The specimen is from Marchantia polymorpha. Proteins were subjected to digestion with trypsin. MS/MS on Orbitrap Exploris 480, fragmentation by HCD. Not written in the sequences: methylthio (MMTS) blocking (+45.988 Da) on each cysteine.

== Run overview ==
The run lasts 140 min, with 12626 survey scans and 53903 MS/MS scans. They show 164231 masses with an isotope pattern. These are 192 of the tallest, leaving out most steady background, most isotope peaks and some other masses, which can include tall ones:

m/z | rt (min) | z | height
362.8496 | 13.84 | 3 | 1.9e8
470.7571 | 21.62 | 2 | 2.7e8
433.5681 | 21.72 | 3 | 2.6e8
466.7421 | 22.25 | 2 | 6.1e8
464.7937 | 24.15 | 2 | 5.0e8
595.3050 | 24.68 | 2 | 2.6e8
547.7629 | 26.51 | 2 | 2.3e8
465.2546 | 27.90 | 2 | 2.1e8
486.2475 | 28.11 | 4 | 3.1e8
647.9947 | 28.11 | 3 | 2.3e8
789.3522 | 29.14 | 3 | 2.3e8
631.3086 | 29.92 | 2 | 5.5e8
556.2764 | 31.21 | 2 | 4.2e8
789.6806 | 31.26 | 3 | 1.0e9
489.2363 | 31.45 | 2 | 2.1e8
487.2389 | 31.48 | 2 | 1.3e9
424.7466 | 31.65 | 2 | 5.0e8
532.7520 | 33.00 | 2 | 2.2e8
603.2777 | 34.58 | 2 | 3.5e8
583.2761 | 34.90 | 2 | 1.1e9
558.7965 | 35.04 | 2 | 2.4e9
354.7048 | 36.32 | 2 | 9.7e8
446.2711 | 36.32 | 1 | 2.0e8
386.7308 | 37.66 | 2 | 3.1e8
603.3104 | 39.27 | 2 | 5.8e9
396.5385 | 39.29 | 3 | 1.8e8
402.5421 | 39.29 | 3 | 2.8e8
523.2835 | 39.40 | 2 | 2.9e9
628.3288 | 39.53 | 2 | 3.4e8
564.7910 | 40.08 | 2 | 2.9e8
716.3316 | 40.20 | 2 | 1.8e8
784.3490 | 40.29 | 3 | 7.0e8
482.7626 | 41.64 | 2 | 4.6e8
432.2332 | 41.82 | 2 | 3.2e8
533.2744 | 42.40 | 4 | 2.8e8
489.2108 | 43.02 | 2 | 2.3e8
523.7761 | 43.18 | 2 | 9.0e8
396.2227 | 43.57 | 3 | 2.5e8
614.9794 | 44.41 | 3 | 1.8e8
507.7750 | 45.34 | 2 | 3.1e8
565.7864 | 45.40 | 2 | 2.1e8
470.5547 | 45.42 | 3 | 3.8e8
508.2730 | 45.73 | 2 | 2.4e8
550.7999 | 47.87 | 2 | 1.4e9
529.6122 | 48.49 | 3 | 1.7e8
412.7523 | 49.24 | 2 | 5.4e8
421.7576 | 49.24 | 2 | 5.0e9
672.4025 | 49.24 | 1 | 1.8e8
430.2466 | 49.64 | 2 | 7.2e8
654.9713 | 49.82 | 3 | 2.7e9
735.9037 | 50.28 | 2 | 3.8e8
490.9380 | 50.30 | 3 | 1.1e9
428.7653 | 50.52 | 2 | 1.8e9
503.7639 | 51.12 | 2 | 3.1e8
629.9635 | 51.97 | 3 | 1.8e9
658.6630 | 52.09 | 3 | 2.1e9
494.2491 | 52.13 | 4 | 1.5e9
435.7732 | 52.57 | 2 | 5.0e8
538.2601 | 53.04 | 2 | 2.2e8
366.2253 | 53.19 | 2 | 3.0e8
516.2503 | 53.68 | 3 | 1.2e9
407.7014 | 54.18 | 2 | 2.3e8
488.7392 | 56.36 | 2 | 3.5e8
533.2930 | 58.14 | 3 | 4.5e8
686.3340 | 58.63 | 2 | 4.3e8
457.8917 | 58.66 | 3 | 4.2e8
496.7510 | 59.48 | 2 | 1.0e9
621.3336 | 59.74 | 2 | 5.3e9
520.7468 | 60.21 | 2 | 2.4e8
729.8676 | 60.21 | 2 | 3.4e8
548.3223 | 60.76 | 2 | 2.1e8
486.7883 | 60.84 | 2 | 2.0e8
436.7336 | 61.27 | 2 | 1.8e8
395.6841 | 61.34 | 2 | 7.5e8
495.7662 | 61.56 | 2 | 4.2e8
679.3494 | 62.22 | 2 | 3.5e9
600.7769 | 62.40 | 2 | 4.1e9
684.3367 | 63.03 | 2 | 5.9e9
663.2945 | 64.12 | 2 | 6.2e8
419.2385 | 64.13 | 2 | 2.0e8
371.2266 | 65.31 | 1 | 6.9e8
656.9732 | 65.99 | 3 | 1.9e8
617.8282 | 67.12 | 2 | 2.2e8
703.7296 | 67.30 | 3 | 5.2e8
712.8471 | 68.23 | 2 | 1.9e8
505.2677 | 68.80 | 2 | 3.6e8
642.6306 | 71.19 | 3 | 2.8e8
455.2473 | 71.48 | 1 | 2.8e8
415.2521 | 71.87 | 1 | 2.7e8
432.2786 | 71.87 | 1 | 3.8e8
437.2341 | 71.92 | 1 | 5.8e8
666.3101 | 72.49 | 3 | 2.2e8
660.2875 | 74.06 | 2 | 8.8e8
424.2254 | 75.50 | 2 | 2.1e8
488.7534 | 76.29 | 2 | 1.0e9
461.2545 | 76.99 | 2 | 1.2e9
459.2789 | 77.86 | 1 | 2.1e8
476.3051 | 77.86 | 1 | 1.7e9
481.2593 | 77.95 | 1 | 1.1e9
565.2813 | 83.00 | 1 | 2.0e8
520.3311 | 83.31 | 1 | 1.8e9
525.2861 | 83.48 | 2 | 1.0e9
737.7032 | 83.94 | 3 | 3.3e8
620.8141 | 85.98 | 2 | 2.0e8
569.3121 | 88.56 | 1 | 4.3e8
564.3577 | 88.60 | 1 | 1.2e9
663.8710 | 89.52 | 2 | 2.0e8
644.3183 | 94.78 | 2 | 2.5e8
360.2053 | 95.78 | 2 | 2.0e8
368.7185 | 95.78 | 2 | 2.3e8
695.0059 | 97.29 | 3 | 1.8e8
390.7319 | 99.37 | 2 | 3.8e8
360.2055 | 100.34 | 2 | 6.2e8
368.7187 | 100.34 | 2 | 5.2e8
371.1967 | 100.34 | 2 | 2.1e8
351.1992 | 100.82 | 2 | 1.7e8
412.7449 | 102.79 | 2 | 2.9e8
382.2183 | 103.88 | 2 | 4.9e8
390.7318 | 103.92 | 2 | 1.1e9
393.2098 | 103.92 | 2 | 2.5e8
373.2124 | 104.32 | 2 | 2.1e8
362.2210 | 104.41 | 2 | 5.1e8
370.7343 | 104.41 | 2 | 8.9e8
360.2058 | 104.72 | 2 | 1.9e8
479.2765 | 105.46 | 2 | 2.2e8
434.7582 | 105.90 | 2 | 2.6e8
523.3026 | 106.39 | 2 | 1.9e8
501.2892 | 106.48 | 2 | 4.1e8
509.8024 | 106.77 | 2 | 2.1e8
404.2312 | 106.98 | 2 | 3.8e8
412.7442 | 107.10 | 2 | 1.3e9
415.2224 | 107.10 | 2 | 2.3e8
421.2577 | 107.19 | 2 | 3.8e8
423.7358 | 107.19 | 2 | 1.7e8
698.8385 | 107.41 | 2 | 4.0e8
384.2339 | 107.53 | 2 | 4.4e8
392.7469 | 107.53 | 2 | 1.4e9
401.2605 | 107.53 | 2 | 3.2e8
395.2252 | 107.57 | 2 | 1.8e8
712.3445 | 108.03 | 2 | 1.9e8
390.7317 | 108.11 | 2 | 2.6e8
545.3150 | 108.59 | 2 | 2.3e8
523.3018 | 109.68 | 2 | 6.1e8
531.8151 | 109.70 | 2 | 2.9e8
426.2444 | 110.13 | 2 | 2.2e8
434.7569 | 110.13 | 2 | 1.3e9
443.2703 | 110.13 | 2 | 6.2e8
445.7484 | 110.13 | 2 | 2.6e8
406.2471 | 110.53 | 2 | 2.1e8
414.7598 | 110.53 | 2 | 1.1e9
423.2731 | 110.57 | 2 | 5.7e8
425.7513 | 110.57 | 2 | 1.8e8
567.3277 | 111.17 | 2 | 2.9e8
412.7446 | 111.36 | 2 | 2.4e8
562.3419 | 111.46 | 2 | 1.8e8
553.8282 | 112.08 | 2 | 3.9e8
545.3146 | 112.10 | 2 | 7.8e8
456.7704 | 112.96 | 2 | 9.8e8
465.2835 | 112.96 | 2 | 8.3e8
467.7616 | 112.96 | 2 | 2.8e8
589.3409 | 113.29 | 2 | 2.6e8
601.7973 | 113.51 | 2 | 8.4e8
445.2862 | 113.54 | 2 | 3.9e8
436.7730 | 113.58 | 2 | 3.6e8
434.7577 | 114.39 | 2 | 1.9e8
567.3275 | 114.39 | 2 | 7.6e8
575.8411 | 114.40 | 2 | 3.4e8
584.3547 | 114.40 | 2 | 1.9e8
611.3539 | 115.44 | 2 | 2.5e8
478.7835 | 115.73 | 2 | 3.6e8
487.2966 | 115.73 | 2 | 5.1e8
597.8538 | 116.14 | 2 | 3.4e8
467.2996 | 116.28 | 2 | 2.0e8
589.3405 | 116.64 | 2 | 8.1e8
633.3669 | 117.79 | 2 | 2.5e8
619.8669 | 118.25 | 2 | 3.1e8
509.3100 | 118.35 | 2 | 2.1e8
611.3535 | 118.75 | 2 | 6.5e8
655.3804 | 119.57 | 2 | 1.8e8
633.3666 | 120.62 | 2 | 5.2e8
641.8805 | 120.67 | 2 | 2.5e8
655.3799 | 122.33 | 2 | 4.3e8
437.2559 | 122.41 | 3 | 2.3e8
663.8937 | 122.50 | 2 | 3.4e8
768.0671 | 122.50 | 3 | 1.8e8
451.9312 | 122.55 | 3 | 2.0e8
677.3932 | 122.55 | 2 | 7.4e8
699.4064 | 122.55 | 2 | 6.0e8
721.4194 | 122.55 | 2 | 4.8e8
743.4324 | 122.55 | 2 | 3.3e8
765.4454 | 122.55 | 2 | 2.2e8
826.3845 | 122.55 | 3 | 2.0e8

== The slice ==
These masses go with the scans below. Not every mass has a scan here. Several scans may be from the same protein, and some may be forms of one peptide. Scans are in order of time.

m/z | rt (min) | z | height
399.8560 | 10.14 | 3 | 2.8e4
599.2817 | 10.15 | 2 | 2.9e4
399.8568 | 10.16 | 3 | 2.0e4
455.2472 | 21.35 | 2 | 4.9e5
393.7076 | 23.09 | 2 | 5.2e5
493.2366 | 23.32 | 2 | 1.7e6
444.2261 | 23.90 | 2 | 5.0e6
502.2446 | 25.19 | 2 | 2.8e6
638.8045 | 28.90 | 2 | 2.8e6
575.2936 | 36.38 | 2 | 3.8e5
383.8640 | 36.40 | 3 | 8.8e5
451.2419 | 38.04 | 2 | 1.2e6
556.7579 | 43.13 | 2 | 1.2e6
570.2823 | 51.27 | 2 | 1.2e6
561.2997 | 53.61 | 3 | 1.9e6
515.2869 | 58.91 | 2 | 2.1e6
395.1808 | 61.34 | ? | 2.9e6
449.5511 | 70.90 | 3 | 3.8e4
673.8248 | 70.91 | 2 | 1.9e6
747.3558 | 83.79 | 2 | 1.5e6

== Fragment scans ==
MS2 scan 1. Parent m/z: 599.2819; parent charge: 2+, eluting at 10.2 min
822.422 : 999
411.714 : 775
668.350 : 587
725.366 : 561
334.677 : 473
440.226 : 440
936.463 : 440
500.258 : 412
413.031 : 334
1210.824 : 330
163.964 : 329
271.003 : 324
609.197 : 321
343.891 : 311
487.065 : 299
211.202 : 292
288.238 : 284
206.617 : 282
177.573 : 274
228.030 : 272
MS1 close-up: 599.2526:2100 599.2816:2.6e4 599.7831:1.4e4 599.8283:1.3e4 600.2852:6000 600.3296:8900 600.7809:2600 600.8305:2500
First choice: SSSGGPGPASHTR
Certainty: 98%
Source protein: RRM domain-containing protein (AXG93_3617s1200, A0A176WDB5)
Fragment annotation: {"y4": 500.258, "y6": 668.350, "y6^2+": 334.677, "y7": 725.366, "y8": 822.422, "y8^2+": 411.714, "y9^2+": 440.226, "y10": 936.463}

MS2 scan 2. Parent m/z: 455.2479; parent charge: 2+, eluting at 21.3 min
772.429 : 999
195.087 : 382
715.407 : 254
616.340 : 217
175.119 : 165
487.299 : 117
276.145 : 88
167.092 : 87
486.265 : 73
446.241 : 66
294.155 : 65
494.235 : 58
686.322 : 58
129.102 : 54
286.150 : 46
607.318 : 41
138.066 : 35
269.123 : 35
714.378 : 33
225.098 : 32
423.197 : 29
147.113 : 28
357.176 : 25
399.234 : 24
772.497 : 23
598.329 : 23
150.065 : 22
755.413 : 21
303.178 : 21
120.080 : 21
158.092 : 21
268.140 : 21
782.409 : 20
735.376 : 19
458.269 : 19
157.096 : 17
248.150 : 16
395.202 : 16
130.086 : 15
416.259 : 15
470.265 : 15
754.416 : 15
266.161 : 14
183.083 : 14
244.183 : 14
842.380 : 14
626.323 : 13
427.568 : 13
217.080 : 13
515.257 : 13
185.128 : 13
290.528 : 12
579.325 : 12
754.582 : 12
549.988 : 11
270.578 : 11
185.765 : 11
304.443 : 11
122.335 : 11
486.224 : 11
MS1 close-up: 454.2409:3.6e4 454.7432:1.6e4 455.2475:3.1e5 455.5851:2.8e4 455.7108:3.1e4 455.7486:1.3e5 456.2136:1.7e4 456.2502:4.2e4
First choice: HGVEALQR
Certainty: 99%
Source protein: Aminoalcoholphosphotransferase (Mp_6g06630, A0AAF6BP82)
Fragment annotation: {"y1": 175.119, "y2": 303.178, "y3": 416.259, "y4": 487.299, "y5": 616.340, "y6": 715.407, "y7": 772.429, "b2": 195.087, "b3": 294.155, "b4": 423.197, "b5": 494.235, "b6": 607.318, "b7": 735.376, "y1-17": 158.092, "y2-17": 286.150, "y3-17": 399.234, "y5-18": 598.329, "y7-18": 754.416, "b3-18": 276.145, "a2": 167.092, "a3": 266.161, "a4": 395.202, "a6": 579.325, "prec-18^2+": 446.241, "internal GV-28": 129.102, "internal GV": 157.096, "internal AL": 185.128, "internal GVEA": 357.176}

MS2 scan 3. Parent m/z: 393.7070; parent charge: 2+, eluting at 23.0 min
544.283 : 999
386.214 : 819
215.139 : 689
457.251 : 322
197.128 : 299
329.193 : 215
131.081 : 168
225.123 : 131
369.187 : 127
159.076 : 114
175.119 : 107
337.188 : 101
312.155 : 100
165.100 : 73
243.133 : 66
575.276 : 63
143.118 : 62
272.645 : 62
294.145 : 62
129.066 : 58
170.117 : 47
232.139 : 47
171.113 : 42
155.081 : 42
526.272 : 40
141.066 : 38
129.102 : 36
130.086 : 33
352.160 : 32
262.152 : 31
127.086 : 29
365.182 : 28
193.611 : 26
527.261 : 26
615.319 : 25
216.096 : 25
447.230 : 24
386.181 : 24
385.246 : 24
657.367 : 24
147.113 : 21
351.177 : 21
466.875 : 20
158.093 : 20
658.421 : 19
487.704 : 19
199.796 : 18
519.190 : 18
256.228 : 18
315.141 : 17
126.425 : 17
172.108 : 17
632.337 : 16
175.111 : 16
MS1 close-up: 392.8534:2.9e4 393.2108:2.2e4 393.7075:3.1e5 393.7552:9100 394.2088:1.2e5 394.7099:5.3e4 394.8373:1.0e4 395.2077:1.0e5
First choice: ELSAGPGR
Certainty: 99%
Source protein: RRM domain-containing protein (AXG93_3617s1200, A0A176WDB5)
Fragment annotation: {"y1": 175.119, "y2": 232.139, "y3": 329.193, "y4": 386.214, "y4^2+": 193.611, "y5": 457.251, "y6": 544.283, "y6^2+": 272.645, "y7": 657.367, "b2": 243.133, "y1-17": 158.093, "y4-17": 369.187, "y6-18": 526.272, "y6-17": 527.261, "b2-18": 225.123, "b3-18": 312.155, "a2": 215.139, "internal GP-28": 127.086, "internal AG": 129.066, "internal SA-28": 131.081, "internal SA-18": 141.066, "internal GP": 155.081, "internal SA": 159.076, "internal SAG": 216.096}

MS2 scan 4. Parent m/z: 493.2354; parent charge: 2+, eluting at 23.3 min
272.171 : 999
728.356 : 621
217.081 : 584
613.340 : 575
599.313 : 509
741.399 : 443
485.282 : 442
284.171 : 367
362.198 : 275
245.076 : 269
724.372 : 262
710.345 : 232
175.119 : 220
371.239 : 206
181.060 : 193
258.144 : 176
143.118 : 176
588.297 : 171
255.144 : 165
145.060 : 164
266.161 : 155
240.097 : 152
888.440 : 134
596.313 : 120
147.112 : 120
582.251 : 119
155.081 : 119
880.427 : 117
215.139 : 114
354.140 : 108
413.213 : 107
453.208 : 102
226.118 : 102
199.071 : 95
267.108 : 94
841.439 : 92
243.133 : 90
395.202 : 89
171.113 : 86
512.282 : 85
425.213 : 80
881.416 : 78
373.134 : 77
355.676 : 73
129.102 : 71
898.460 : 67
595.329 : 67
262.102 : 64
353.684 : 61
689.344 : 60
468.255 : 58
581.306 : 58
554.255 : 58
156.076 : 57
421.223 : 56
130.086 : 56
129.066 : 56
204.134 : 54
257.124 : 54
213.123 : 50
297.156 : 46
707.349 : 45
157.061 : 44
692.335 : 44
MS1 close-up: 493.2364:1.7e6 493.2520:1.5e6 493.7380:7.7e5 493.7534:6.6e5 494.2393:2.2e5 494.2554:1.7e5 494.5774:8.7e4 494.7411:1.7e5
First choice: DEQQNVPR
Certainty: 99%
Source protein: RRM domain-containing protein (AXG93_3617s1200, A0A176WDB5)
Fragment annotation: {"y1": 175.119, "y2": 272.171, "y3": 371.239, "y4": 485.282, "y5": 613.340, "y6": 741.399, "b2": 245.076, "b3": 373.134, "y2-17": 255.144, "y4-17": 468.255, "y5-17": 596.313, "y6-17": 724.372, "a2": 217.081, "internal QQ": 257.124}

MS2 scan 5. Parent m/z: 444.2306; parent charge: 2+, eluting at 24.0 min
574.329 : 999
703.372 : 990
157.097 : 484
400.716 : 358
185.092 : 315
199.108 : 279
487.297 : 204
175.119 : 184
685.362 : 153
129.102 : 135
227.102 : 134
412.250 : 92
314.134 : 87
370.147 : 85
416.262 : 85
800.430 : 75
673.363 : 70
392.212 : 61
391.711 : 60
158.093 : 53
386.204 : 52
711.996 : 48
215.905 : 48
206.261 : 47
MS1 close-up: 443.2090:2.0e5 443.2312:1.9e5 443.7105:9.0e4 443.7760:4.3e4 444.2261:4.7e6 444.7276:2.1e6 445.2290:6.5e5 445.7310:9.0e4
First choice: SPESAQLR
Certainty: 99%
Source protein: Uncharacterized protein (AXG93_2818s1330, A0A176VZ20)
Fragment annotation: {"y1": 175.119, "y3": 416.262, "y4": 487.297, "y5": 574.329, "y6": 703.372, "y7": 800.430, "y7^2+": 400.716, "b2": 185.092, "b3": 314.134, "y1-17": 158.093, "y6-18": 685.362, "y7-18^2+": 391.711, "a2": 157.097, "internal PE-28": 199.108, "internal PE": 227.102}

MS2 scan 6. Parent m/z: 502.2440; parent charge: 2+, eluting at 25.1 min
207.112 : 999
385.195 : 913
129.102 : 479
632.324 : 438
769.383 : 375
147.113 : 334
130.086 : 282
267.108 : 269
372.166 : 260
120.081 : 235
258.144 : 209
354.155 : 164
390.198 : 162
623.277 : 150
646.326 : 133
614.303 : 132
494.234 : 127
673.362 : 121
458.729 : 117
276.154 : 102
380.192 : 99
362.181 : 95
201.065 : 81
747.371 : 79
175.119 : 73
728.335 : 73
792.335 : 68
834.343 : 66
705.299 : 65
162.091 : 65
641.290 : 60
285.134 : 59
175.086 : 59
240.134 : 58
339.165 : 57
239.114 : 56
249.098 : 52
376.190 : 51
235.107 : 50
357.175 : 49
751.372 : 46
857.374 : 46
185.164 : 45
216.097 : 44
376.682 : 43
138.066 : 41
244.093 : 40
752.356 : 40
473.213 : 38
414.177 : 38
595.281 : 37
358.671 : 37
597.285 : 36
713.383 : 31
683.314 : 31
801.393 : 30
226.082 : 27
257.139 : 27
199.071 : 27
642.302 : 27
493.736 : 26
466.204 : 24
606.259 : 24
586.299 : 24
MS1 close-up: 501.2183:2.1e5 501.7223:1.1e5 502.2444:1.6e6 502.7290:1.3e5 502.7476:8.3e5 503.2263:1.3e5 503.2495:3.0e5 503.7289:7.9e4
First choice: SFHELNEK
Certainty: 99%
Source protein: RRM domain-containing protein (AXG93_3617s1200, A0A176WDB5)
Fragment annotation: {"y1": 147.113, "y2": 276.154, "y3": 390.198, "y5": 632.324, "y6": 769.383, "y6^2+": 385.195, "y7^2+": 458.729, "b2": 235.107, "b3": 372.166, "b6": 728.335, "b7": 857.374, "y1-18": 129.102, "y1-17": 130.086, "y2-18": 258.144, "y6-18": 751.372, "y6-17": 752.356, "y6-18^2+": 376.190, "y6-17^2+": 376.682, "b3-18": 354.155, "a2": 207.112, "prec-17^2+": 493.736, "internal NE-28": 216.097, "internal NE-18": 226.082, "internal HE-28": 239.114, "internal NE": 244.093, "internal HE-18": 249.098, "internal FH-28": 257.139, "internal HE": 267.108, "internal FH": 285.134, "internal ELN-18": 339.165, "internal ELN": 357.175, "internal HEL-18": 362.181, "internal HEL": 380.192, "internal FHE": 414.177, "internal HELN": 494.234, "imm(F)": 120.081}

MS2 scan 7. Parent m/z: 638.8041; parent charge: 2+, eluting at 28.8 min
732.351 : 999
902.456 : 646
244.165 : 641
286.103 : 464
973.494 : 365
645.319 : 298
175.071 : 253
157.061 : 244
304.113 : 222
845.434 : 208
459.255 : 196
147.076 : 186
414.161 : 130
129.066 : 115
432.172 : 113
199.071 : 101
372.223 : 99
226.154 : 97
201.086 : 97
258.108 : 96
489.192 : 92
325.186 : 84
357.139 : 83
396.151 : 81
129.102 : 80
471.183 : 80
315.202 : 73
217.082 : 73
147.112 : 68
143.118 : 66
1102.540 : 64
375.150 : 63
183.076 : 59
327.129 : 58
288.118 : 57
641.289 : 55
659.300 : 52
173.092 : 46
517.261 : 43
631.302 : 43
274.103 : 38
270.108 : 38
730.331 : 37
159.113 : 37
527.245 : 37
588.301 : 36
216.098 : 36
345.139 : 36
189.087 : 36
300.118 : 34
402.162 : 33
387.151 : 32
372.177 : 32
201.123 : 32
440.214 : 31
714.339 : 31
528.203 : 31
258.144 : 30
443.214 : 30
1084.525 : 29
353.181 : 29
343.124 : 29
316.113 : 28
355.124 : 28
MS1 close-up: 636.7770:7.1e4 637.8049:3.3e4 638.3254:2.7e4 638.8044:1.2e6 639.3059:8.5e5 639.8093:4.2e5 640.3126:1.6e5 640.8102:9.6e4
First choice: SSEAGISGESGAPK
Certainty: 99%
Source protein: Uncharacterized protein (AXG93_1502s1090, A0A176WD62)
Fragment annotation: {"y1": 147.112, "y2": 244.165, "y3": 315.202, "y4": 372.223, "y5": 459.255, "y6": 588.301, "y7": 645.319, "y8": 732.351, "y9": 845.434, "y10": 902.456, "y11": 973.494, "y12": 1102.540, "b2": 175.071, "b3": 304.113, "b4": 375.150, "b5": 432.172, "y1-18": 129.102, "y2-18": 226.154, "y8-18": 714.339, "y10-17^2+": 443.214, "y12-18": 1084.525, "b2-18": 157.061, "b3-18": 286.103, "b4-18": 357.139, "b5-18": 414.161, "b6-18": 527.245, "a2": 147.076, "internal AG": 129.066, "internal EA-28": 173.092, "internal EA-18": 183.076, "internal SE-28": 189.087, "internal SE-18": 199.071, "internal EA": 201.086, "internal IS": 201.123, "internal SGA": 216.098, "internal SE": 217.082, "internal EAG": 258.108, "internal GIS": 258.144, "internal SEA-18": 270.108, "internal SGE": 274.103, "internal SEA": 288.118, "internal SEAG": 345.139}

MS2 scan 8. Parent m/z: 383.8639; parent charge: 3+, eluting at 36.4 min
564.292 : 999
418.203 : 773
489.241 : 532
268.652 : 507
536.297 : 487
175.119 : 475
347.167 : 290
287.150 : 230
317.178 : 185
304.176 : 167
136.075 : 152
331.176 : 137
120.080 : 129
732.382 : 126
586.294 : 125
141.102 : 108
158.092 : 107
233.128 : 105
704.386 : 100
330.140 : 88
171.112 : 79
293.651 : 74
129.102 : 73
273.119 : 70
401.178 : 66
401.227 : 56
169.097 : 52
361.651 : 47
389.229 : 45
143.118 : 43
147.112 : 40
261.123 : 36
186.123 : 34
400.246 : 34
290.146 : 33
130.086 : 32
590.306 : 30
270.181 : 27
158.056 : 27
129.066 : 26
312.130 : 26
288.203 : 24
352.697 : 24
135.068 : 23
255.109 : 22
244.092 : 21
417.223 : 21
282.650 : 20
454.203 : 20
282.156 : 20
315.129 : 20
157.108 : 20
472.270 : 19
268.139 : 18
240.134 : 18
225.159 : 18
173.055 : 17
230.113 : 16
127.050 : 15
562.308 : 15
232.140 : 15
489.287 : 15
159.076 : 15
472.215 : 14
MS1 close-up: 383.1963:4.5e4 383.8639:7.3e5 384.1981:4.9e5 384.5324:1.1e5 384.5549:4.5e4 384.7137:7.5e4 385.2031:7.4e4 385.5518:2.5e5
First choice: FRPYPAAGDR
Certainty: 99%
Source protein: RRM domain-containing protein (AXG93_3617s1200, A0A176WDB5)
Fragment annotation: {"y1": 175.119, "y2": 290.146, "y3": 347.167, "y4": 418.203, "y5": 489.241, "y6": 586.294, "y6^2+": 293.651, "b2": 304.176, "b3": 401.227, "b4": 564.292, "b4^2+": 282.650, "b5^2+": 331.176, "b6": 732.382, "y1-18": 157.108, "y1-17": 158.092, "y2-17": 273.119, "y3-17": 330.140, "y4-17": 401.178, "y5-17": 472.215, "b2-17": 287.150, "a4": 536.297, "a6": 704.386, "internal AG": 129.066, "internal PA-28": 141.102, "internal PA": 169.097, "internal GD": 173.055, "internal PY-28": 233.128, "internal PAA": 240.134, "internal AGD": 244.092, "internal PY": 261.123, "internal AAGD": 315.129, "internal RPY": 417.223, "imm(F)": 120.080, "imm(Y)": 136.075}

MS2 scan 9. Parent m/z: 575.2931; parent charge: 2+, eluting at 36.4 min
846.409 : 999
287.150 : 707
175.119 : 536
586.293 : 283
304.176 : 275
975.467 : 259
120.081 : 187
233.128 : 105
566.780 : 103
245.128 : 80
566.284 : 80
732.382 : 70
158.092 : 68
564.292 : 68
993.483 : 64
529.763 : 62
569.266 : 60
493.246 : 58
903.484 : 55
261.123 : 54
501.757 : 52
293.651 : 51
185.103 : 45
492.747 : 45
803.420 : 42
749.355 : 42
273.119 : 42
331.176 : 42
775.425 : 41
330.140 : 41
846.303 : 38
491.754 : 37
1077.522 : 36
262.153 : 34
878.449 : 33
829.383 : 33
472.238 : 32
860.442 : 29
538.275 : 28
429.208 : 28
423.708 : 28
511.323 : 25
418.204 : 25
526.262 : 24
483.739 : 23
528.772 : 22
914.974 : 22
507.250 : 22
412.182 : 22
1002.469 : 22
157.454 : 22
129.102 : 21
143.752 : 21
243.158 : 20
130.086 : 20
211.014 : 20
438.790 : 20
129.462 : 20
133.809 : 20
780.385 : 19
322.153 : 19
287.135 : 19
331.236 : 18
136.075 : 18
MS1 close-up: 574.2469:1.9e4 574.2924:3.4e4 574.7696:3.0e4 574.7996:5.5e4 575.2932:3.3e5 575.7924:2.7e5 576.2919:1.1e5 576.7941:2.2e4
The same neutral mass as scan 8, in a different charge state and at about the same time. Recurring here: scan 8's b2, b4, b5^2+, b6, y1, y4, y6 and y6^2+.
First choice: FRPYPAAGDR
Certainty: 99%
Source protein: RRM domain-containing protein (AXG93_3617s1200, A0A176WDB5)
Fragment annotation: {"y1": 175.119, "y4": 418.204, "y6": 586.293, "y6^2+": 293.651, "y7": 749.355, "y8": 846.409, "y8^2+": 423.708, "y9^2+": 501.757, "b2": 304.176, "b4": 564.292, "b5^2+": 331.176, "b6": 732.382, "b7": 803.420, "b8": 860.442, "b9": 975.467, "y1-17": 158.092, "y2-17": 273.119, "y3-17": 330.140, "y6-17": 569.266, "y8-17": 829.383, "y9-17^2+": 493.246, "b2-17": 287.150, "a7": 775.425, "prec-18^2+": 566.284, "prec-17^2+": 566.780, "internal PY-28": 233.128, "internal PY": 261.123, "internal PAAGD": 412.182, "imm(F)": 120.081, "imm(Y)": 136.075}

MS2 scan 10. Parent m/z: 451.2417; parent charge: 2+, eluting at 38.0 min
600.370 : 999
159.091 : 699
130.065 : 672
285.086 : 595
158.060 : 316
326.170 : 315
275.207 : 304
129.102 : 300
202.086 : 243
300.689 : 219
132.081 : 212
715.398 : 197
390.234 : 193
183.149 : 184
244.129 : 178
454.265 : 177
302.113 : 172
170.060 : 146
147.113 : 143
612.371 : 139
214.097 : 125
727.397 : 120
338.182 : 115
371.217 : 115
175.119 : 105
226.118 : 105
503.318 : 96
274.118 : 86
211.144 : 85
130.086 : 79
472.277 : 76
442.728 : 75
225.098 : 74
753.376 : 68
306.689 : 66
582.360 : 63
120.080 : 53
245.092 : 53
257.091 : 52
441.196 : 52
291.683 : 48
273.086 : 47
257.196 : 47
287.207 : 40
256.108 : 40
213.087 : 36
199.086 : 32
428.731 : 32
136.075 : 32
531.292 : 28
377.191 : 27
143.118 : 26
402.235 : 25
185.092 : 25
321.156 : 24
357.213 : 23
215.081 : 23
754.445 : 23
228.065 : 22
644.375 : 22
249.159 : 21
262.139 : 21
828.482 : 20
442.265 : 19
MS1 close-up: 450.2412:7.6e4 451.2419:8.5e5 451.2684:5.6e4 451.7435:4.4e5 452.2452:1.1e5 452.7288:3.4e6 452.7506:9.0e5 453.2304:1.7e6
First choice: WDPIDKK
Certainty: 99%
Source protein: Ribonuclease (AXG93_1027s1120, A0A176W327)
Fragment annotation: {"y1": 147.113, "y2": 275.207, "y3": 390.234, "y4": 503.318, "y5": 600.370, "y5^2+": 300.689, "y6": 715.398, "b2": 302.113, "y1-18": 129.102, "y1-17": 130.086, "y2-18": 257.196, "y5-18": 582.360, "y5-18^2+": 291.683, "a2": 274.118, "prec-17^2+": 442.728, "internal DPI": 326.170, "internal IDK": 357.213, "internal DPID": 441.196, "internal PIDK": 454.265, "imm(W)": 159.091}

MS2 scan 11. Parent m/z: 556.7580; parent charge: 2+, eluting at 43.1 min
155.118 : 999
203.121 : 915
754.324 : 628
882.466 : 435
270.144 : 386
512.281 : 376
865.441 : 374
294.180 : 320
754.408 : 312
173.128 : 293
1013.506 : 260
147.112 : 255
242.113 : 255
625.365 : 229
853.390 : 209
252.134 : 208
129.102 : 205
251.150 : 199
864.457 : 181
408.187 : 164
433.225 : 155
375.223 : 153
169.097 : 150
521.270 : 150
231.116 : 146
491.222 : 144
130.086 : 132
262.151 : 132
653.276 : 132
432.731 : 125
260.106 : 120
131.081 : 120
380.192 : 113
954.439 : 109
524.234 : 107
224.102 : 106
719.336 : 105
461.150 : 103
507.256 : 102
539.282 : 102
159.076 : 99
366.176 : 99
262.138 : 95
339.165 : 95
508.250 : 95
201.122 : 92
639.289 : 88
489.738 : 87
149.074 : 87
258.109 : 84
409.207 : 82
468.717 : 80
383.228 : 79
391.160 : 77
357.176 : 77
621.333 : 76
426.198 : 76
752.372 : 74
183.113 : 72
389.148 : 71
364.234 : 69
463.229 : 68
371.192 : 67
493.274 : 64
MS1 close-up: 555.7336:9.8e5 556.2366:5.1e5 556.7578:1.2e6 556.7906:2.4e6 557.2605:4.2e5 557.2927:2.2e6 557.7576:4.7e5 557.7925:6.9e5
First choice: ASTVTEDDFK
Certainty: 99%
Source protein: RRM domain-containing protein (AXG93_3617s1200, A0A176WDB5)
Fragment annotation: {"y1": 147.112, "y2": 294.180, "y3": 409.207, "y4": 524.234, "y5": 653.276, "y6": 754.324, "y7": 853.390, "y8": 954.439, "b2": 159.076, "y1-18": 129.102, "y1-17": 130.086, "y8-18^2+": 468.717, "b3-18": 242.113, "a2": 131.081, "internal TEDD": 461.150}

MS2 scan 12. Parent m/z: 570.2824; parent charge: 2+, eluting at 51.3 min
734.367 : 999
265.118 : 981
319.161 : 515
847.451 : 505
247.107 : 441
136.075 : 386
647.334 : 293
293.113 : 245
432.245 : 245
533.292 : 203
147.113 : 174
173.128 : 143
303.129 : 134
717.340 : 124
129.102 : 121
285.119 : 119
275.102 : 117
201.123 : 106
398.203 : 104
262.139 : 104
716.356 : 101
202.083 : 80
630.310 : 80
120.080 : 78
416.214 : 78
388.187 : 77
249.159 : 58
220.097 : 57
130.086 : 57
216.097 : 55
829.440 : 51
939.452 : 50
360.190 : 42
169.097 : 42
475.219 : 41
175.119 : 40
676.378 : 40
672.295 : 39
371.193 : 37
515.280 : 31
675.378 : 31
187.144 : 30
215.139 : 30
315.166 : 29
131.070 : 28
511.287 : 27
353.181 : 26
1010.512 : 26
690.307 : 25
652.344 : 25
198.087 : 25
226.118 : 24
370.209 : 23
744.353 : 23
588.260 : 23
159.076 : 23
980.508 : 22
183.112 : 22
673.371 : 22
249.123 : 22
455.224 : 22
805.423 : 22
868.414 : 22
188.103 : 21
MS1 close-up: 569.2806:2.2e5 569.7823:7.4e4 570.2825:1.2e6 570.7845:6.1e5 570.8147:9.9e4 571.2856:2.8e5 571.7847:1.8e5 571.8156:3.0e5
First choice: EYLSNTIGDK
Certainty: 99%
Source protein: Ribonuclease (AXG93_1027s1120, A0A176W327)
Fragment annotation: {"y1": 147.113, "y2": 262.139, "y3": 319.161, "y4": 432.245, "y5": 533.292, "y6": 647.334, "y7": 734.367, "y8": 847.451, "y9": 1010.512, "b2": 293.113, "y1-18": 129.102, "y1-17": 130.086, "y5-18": 515.280, "y6-17": 630.310, "y6-18^2+": 315.166, "y7-18": 716.356, "y7-17": 717.340, "y8-18": 829.440, "b2-18": 275.102, "b3-18": 388.187, "b4-18": 475.219, "b6-18": 690.307, "a2": 265.118, "internal LS-28": 173.128, "internal LS-18": 183.112, "internal TI-28": 187.144, "internal NT-28": 188.103, "internal NT-18": 198.087, "internal LS": 201.123, "internal SN": 202.083, "internal TI": 215.139, "internal NT": 216.097, "internal SNT-18": 285.119, "internal SNT": 303.129, "internal LSNT": 416.214, "imm(Y)": 136.075}

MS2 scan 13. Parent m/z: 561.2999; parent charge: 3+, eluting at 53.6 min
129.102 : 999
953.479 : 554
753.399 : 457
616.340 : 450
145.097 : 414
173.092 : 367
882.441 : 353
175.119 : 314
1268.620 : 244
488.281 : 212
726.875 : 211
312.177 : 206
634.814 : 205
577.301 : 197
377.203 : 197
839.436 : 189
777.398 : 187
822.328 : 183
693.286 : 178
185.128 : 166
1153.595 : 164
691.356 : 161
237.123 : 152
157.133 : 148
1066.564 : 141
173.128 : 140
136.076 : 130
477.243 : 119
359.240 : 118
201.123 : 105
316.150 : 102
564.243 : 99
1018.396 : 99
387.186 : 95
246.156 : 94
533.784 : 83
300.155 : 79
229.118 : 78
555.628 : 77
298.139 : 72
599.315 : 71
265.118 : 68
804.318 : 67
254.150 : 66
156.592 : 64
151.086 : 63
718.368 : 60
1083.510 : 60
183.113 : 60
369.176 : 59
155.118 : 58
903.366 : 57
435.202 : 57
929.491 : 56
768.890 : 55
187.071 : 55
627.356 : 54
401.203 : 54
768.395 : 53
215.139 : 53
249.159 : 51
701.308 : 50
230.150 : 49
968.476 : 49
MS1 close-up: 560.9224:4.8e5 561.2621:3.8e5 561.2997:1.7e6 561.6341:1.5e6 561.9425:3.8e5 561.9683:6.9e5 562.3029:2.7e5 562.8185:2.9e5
First choice: KTALDSLAEHQEIAR
Certainty: 99%
Source protein: Ribonuclease (AXG93_1027s1120, A0A176W327)
Fragment annotation: {"y1": 175.119, "y2": 246.156, "y3": 359.240, "y4": 488.281, "y6": 753.399, "y6^2+": 377.203, "y7": 882.441, "y8": 953.479, "y8^2+": 477.243, "y10": 1153.595, "y10^2+": 577.301, "y11": 1268.620, "y11^2+": 634.814, "y12^2+": 691.356, "y13^2+": 726.875, "y14^2+": 777.398, "b2": 230.150, "b9": 929.491, "b10^2+": 533.784, "y13-17^2+": 718.368, "y14-18^2+": 768.395, "y14-17^2+": 768.890, "b6-17^2+": 300.155, "prec-17^3+": 555.628, "internal TA-28": 145.097, "internal AL-28": 157.133, "internal TA": 173.092, "internal SL-28": 173.128, "internal SL-18": 183.113, "internal AL": 185.128, "internal SL": 201.123, "internal LD": 229.118, "internal LDS-18": 298.139, "internal LDS": 316.150, "internal ALDS": 387.186, "internal TALD": 401.203}

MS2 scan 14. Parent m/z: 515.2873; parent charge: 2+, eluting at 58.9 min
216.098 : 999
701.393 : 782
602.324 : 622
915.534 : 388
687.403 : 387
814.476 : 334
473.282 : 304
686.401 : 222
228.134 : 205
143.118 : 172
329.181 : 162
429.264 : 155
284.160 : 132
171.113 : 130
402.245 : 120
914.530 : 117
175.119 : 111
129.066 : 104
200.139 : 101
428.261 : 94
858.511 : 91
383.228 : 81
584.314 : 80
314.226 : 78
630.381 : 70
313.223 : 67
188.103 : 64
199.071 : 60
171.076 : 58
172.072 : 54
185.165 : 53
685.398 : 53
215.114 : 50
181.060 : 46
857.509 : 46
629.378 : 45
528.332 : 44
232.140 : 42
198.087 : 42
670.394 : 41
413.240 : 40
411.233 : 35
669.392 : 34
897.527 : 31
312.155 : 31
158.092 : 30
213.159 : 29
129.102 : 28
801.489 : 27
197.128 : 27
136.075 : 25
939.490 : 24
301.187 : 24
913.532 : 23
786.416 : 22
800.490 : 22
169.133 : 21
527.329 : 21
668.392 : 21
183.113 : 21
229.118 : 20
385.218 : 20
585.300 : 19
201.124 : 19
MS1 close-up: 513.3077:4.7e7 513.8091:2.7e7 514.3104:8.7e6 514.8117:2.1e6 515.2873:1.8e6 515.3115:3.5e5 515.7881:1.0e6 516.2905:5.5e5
First choice: TNIVEAGLGR
Certainty: 99%
Source protein: Ribonuclease (AXG93_1027s1120, A0A176W327)
Fragment annotation: {"y1": 175.119, "y2": 232.140, "y4": 402.245, "y5": 473.282, "y6": 602.324, "y7": 701.393, "y8": 814.476, "b2": 216.098, "b3": 329.181, "y1-17": 158.092, "y2-17": 215.114, "y4-17": 385.218, "y6-18": 584.314, "y6-17": 585.300, "b2-18": 198.087, "b2-17": 199.071, "b3-17": 312.155, "a2": 188.103, "a3": 301.187, "internal AG": 129.066, "internal GL-28": 143.118, "internal GL": 171.113, "internal IV-28": 185.165, "internal NI-28": 200.139, "internal VE-28": 201.124, "internal IV": 213.159, "internal NI": 228.134, "internal VE": 229.118, "internal IVEA": 413.240}

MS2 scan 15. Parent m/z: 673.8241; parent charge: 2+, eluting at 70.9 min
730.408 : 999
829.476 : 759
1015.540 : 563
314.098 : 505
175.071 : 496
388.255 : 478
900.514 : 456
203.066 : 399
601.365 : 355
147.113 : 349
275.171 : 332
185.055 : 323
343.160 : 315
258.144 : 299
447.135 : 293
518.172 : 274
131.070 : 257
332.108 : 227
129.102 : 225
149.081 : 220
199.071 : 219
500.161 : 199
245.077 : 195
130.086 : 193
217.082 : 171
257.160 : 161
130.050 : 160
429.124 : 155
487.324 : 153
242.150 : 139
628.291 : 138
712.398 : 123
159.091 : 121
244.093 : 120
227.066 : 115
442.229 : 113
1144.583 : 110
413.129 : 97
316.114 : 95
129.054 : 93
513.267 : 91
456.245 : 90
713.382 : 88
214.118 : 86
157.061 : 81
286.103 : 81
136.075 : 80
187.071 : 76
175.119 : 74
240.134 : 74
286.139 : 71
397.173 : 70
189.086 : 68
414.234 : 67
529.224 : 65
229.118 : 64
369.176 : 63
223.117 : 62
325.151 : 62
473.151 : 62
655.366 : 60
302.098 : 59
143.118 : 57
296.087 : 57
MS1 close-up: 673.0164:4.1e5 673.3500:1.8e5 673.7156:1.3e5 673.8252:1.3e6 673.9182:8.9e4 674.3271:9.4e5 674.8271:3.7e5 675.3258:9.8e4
First choice: DSEDAVENVLQK
Certainty: 99%
Source protein: RRM domain-containing protein (AXG93_3617s1200, A0A176WDB5)
Fragment annotation: {"y1": 147.113, "y2": 275.171, "y3": 388.255, "y4": 487.324, "y5": 601.365, "y6": 730.408, "y7": 829.476, "y8": 900.514, "y9": 1015.540, "y10": 1144.583, "b2": 203.066, "b3": 332.108, "b4": 447.135, "b5": 518.172, "y1-18": 129.102, "y1-17": 130.086, "y2-18": 257.160, "y2-17": 258.144, "y6-18": 712.398, "y6-17": 713.382, "b2-18": 185.055, "b3-18": 314.098, "b4-18": 429.124, "b5-18": 500.161, "a2": 175.071, "internal DA": 187.071, "internal SE-28": 189.086, "internal SE-18": 199.071, "internal NV": 214.118, "internal SE": 217.082, "internal ED-18": 227.066, "internal VE": 229.118, "internal LQ": 242.150, "internal EN": 244.093, "internal ED": 245.077, "internal DAV": 286.139, "internal EDA": 316.114, "internal VEN-18": 325.151, "internal VEN": 343.160, "internal VENV": 442.229, "internal ENVL": 456.245}

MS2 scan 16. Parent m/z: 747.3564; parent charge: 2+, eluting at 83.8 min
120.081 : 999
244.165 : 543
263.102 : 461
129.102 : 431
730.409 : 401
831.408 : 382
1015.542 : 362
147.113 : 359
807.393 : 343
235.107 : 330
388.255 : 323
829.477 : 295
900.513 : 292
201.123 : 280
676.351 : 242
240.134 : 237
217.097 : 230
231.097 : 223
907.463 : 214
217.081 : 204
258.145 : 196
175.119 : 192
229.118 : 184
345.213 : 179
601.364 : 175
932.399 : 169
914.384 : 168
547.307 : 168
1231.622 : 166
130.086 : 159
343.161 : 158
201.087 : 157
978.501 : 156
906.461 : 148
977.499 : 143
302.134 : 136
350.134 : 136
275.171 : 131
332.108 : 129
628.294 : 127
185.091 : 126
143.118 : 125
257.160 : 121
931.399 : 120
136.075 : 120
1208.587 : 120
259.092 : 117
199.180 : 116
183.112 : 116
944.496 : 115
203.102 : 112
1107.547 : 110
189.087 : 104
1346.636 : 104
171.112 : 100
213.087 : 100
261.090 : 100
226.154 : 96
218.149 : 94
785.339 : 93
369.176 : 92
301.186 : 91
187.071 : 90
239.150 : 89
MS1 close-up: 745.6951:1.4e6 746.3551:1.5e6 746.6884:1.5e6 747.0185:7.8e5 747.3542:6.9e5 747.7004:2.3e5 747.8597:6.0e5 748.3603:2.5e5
Relative to scan 15, this peptide measures about 147.06 Da heavier. Shared peaks include scan 15's y1, y2, y3, y5, y6, y7, y8 and y9. Shifted by that mass: scan 15's b2 to 350.134 (b3 here).
First choice: FDSEDAVENVLQK
Certainty: 99%
Source protein: RRM domain-containing protein (AXG93_3617s1200, A0A176WDB5)
Fragment annotation: {"y1": 147.113, "y2": 275.171, "y3": 388.255, "y5": 601.364, "y6": 730.409, "y7": 829.477, "y8": 900.513, "y9": 1015.542, "y11": 1231.622, "y12": 1346.636, "b2": 263.102, "b3": 350.134, "y1-18": 129.102, "y1-17": 130.086, "y2-18": 257.160, "y2-17": 258.145, "a2": 235.107, "internal DSE": 332.108, "internal VEN": 343.161, "imm(F)": 120.081}

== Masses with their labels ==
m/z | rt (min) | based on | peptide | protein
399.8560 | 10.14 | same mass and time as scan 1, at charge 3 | SSSGGPGPASHTR | RRM domain-containing protein (A0A176WDB5)
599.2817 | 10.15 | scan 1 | SSSGGPGPASHTR | RRM domain-containing protein (A0A176WDB5)
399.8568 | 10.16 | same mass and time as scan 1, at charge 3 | SSSGGPGPASHTR | RRM domain-containing protein (A0A176WDB5)
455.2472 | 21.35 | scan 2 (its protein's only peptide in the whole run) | HGVEALQR | Aminoalcoholphosphotransferase (A0AAF6BP82) (rests on one peptide)
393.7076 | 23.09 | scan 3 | ELSAGPGR | RRM domain-containing protein (A0A176WDB5)
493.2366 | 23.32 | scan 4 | DEQQNVPR | RRM domain-containing protein (A0A176WDB5)
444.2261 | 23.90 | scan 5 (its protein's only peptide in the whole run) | SPESAQLR | Uncharacterized protein (A0A176VZ20) (rests on one peptide)
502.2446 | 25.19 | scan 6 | SFHELNEK | RRM domain-containing protein (A0A176WDB5)
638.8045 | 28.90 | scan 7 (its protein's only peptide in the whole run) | SSEAGISGESGAPK | Uncharacterized protein (A0A176WD62) (rests on one peptide)
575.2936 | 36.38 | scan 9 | FRPYPAAGDR | RRM domain-containing protein (A0A176WDB5)
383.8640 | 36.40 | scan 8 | FRPYPAAGDR | RRM domain-containing protein (A0A176WDB5)
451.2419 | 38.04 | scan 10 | WDPIDKK | Ribonuclease (A0A176W327)
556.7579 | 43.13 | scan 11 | ASTVTEDDFK | RRM domain-containing protein (A0A176WDB5)
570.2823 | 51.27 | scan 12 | EYLSNTIGDK | Ribonuclease (A0A176W327)
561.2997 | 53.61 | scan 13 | KTALDSLAEHQEIAR | Ribonuclease (A0A176W327)
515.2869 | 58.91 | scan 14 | TNIVEAGLGR | Ribonuclease (A0A176W327)
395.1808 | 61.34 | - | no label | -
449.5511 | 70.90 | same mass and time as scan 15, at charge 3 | DSEDAVENVLQK | RRM domain-containing protein (A0A176WDB5)
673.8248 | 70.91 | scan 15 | DSEDAVENVLQK | RRM domain-containing protein (A0A176WDB5)
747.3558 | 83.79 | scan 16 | FDSEDAVENVLQK | RRM domain-containing protein (A0A176WDB5)

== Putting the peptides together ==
- Scans 1, 3, 4, 6, 8, 9, 11, 15 and 16: 8 peptides of RRM domain-containing protein (AXG93_3617s1200, A0A176WDB5). These scans cover residues 84-104, 114-123, 154-174, 185-192 and 499-508 of its 510 residues.
- Scans 10, 12, 13 and 14: 4 peptides of Ribonuclease (AXG93_1027s1120, A0A176W327). These scans cover residues 878-887, 927-936 and 943-963 of its 994 residues.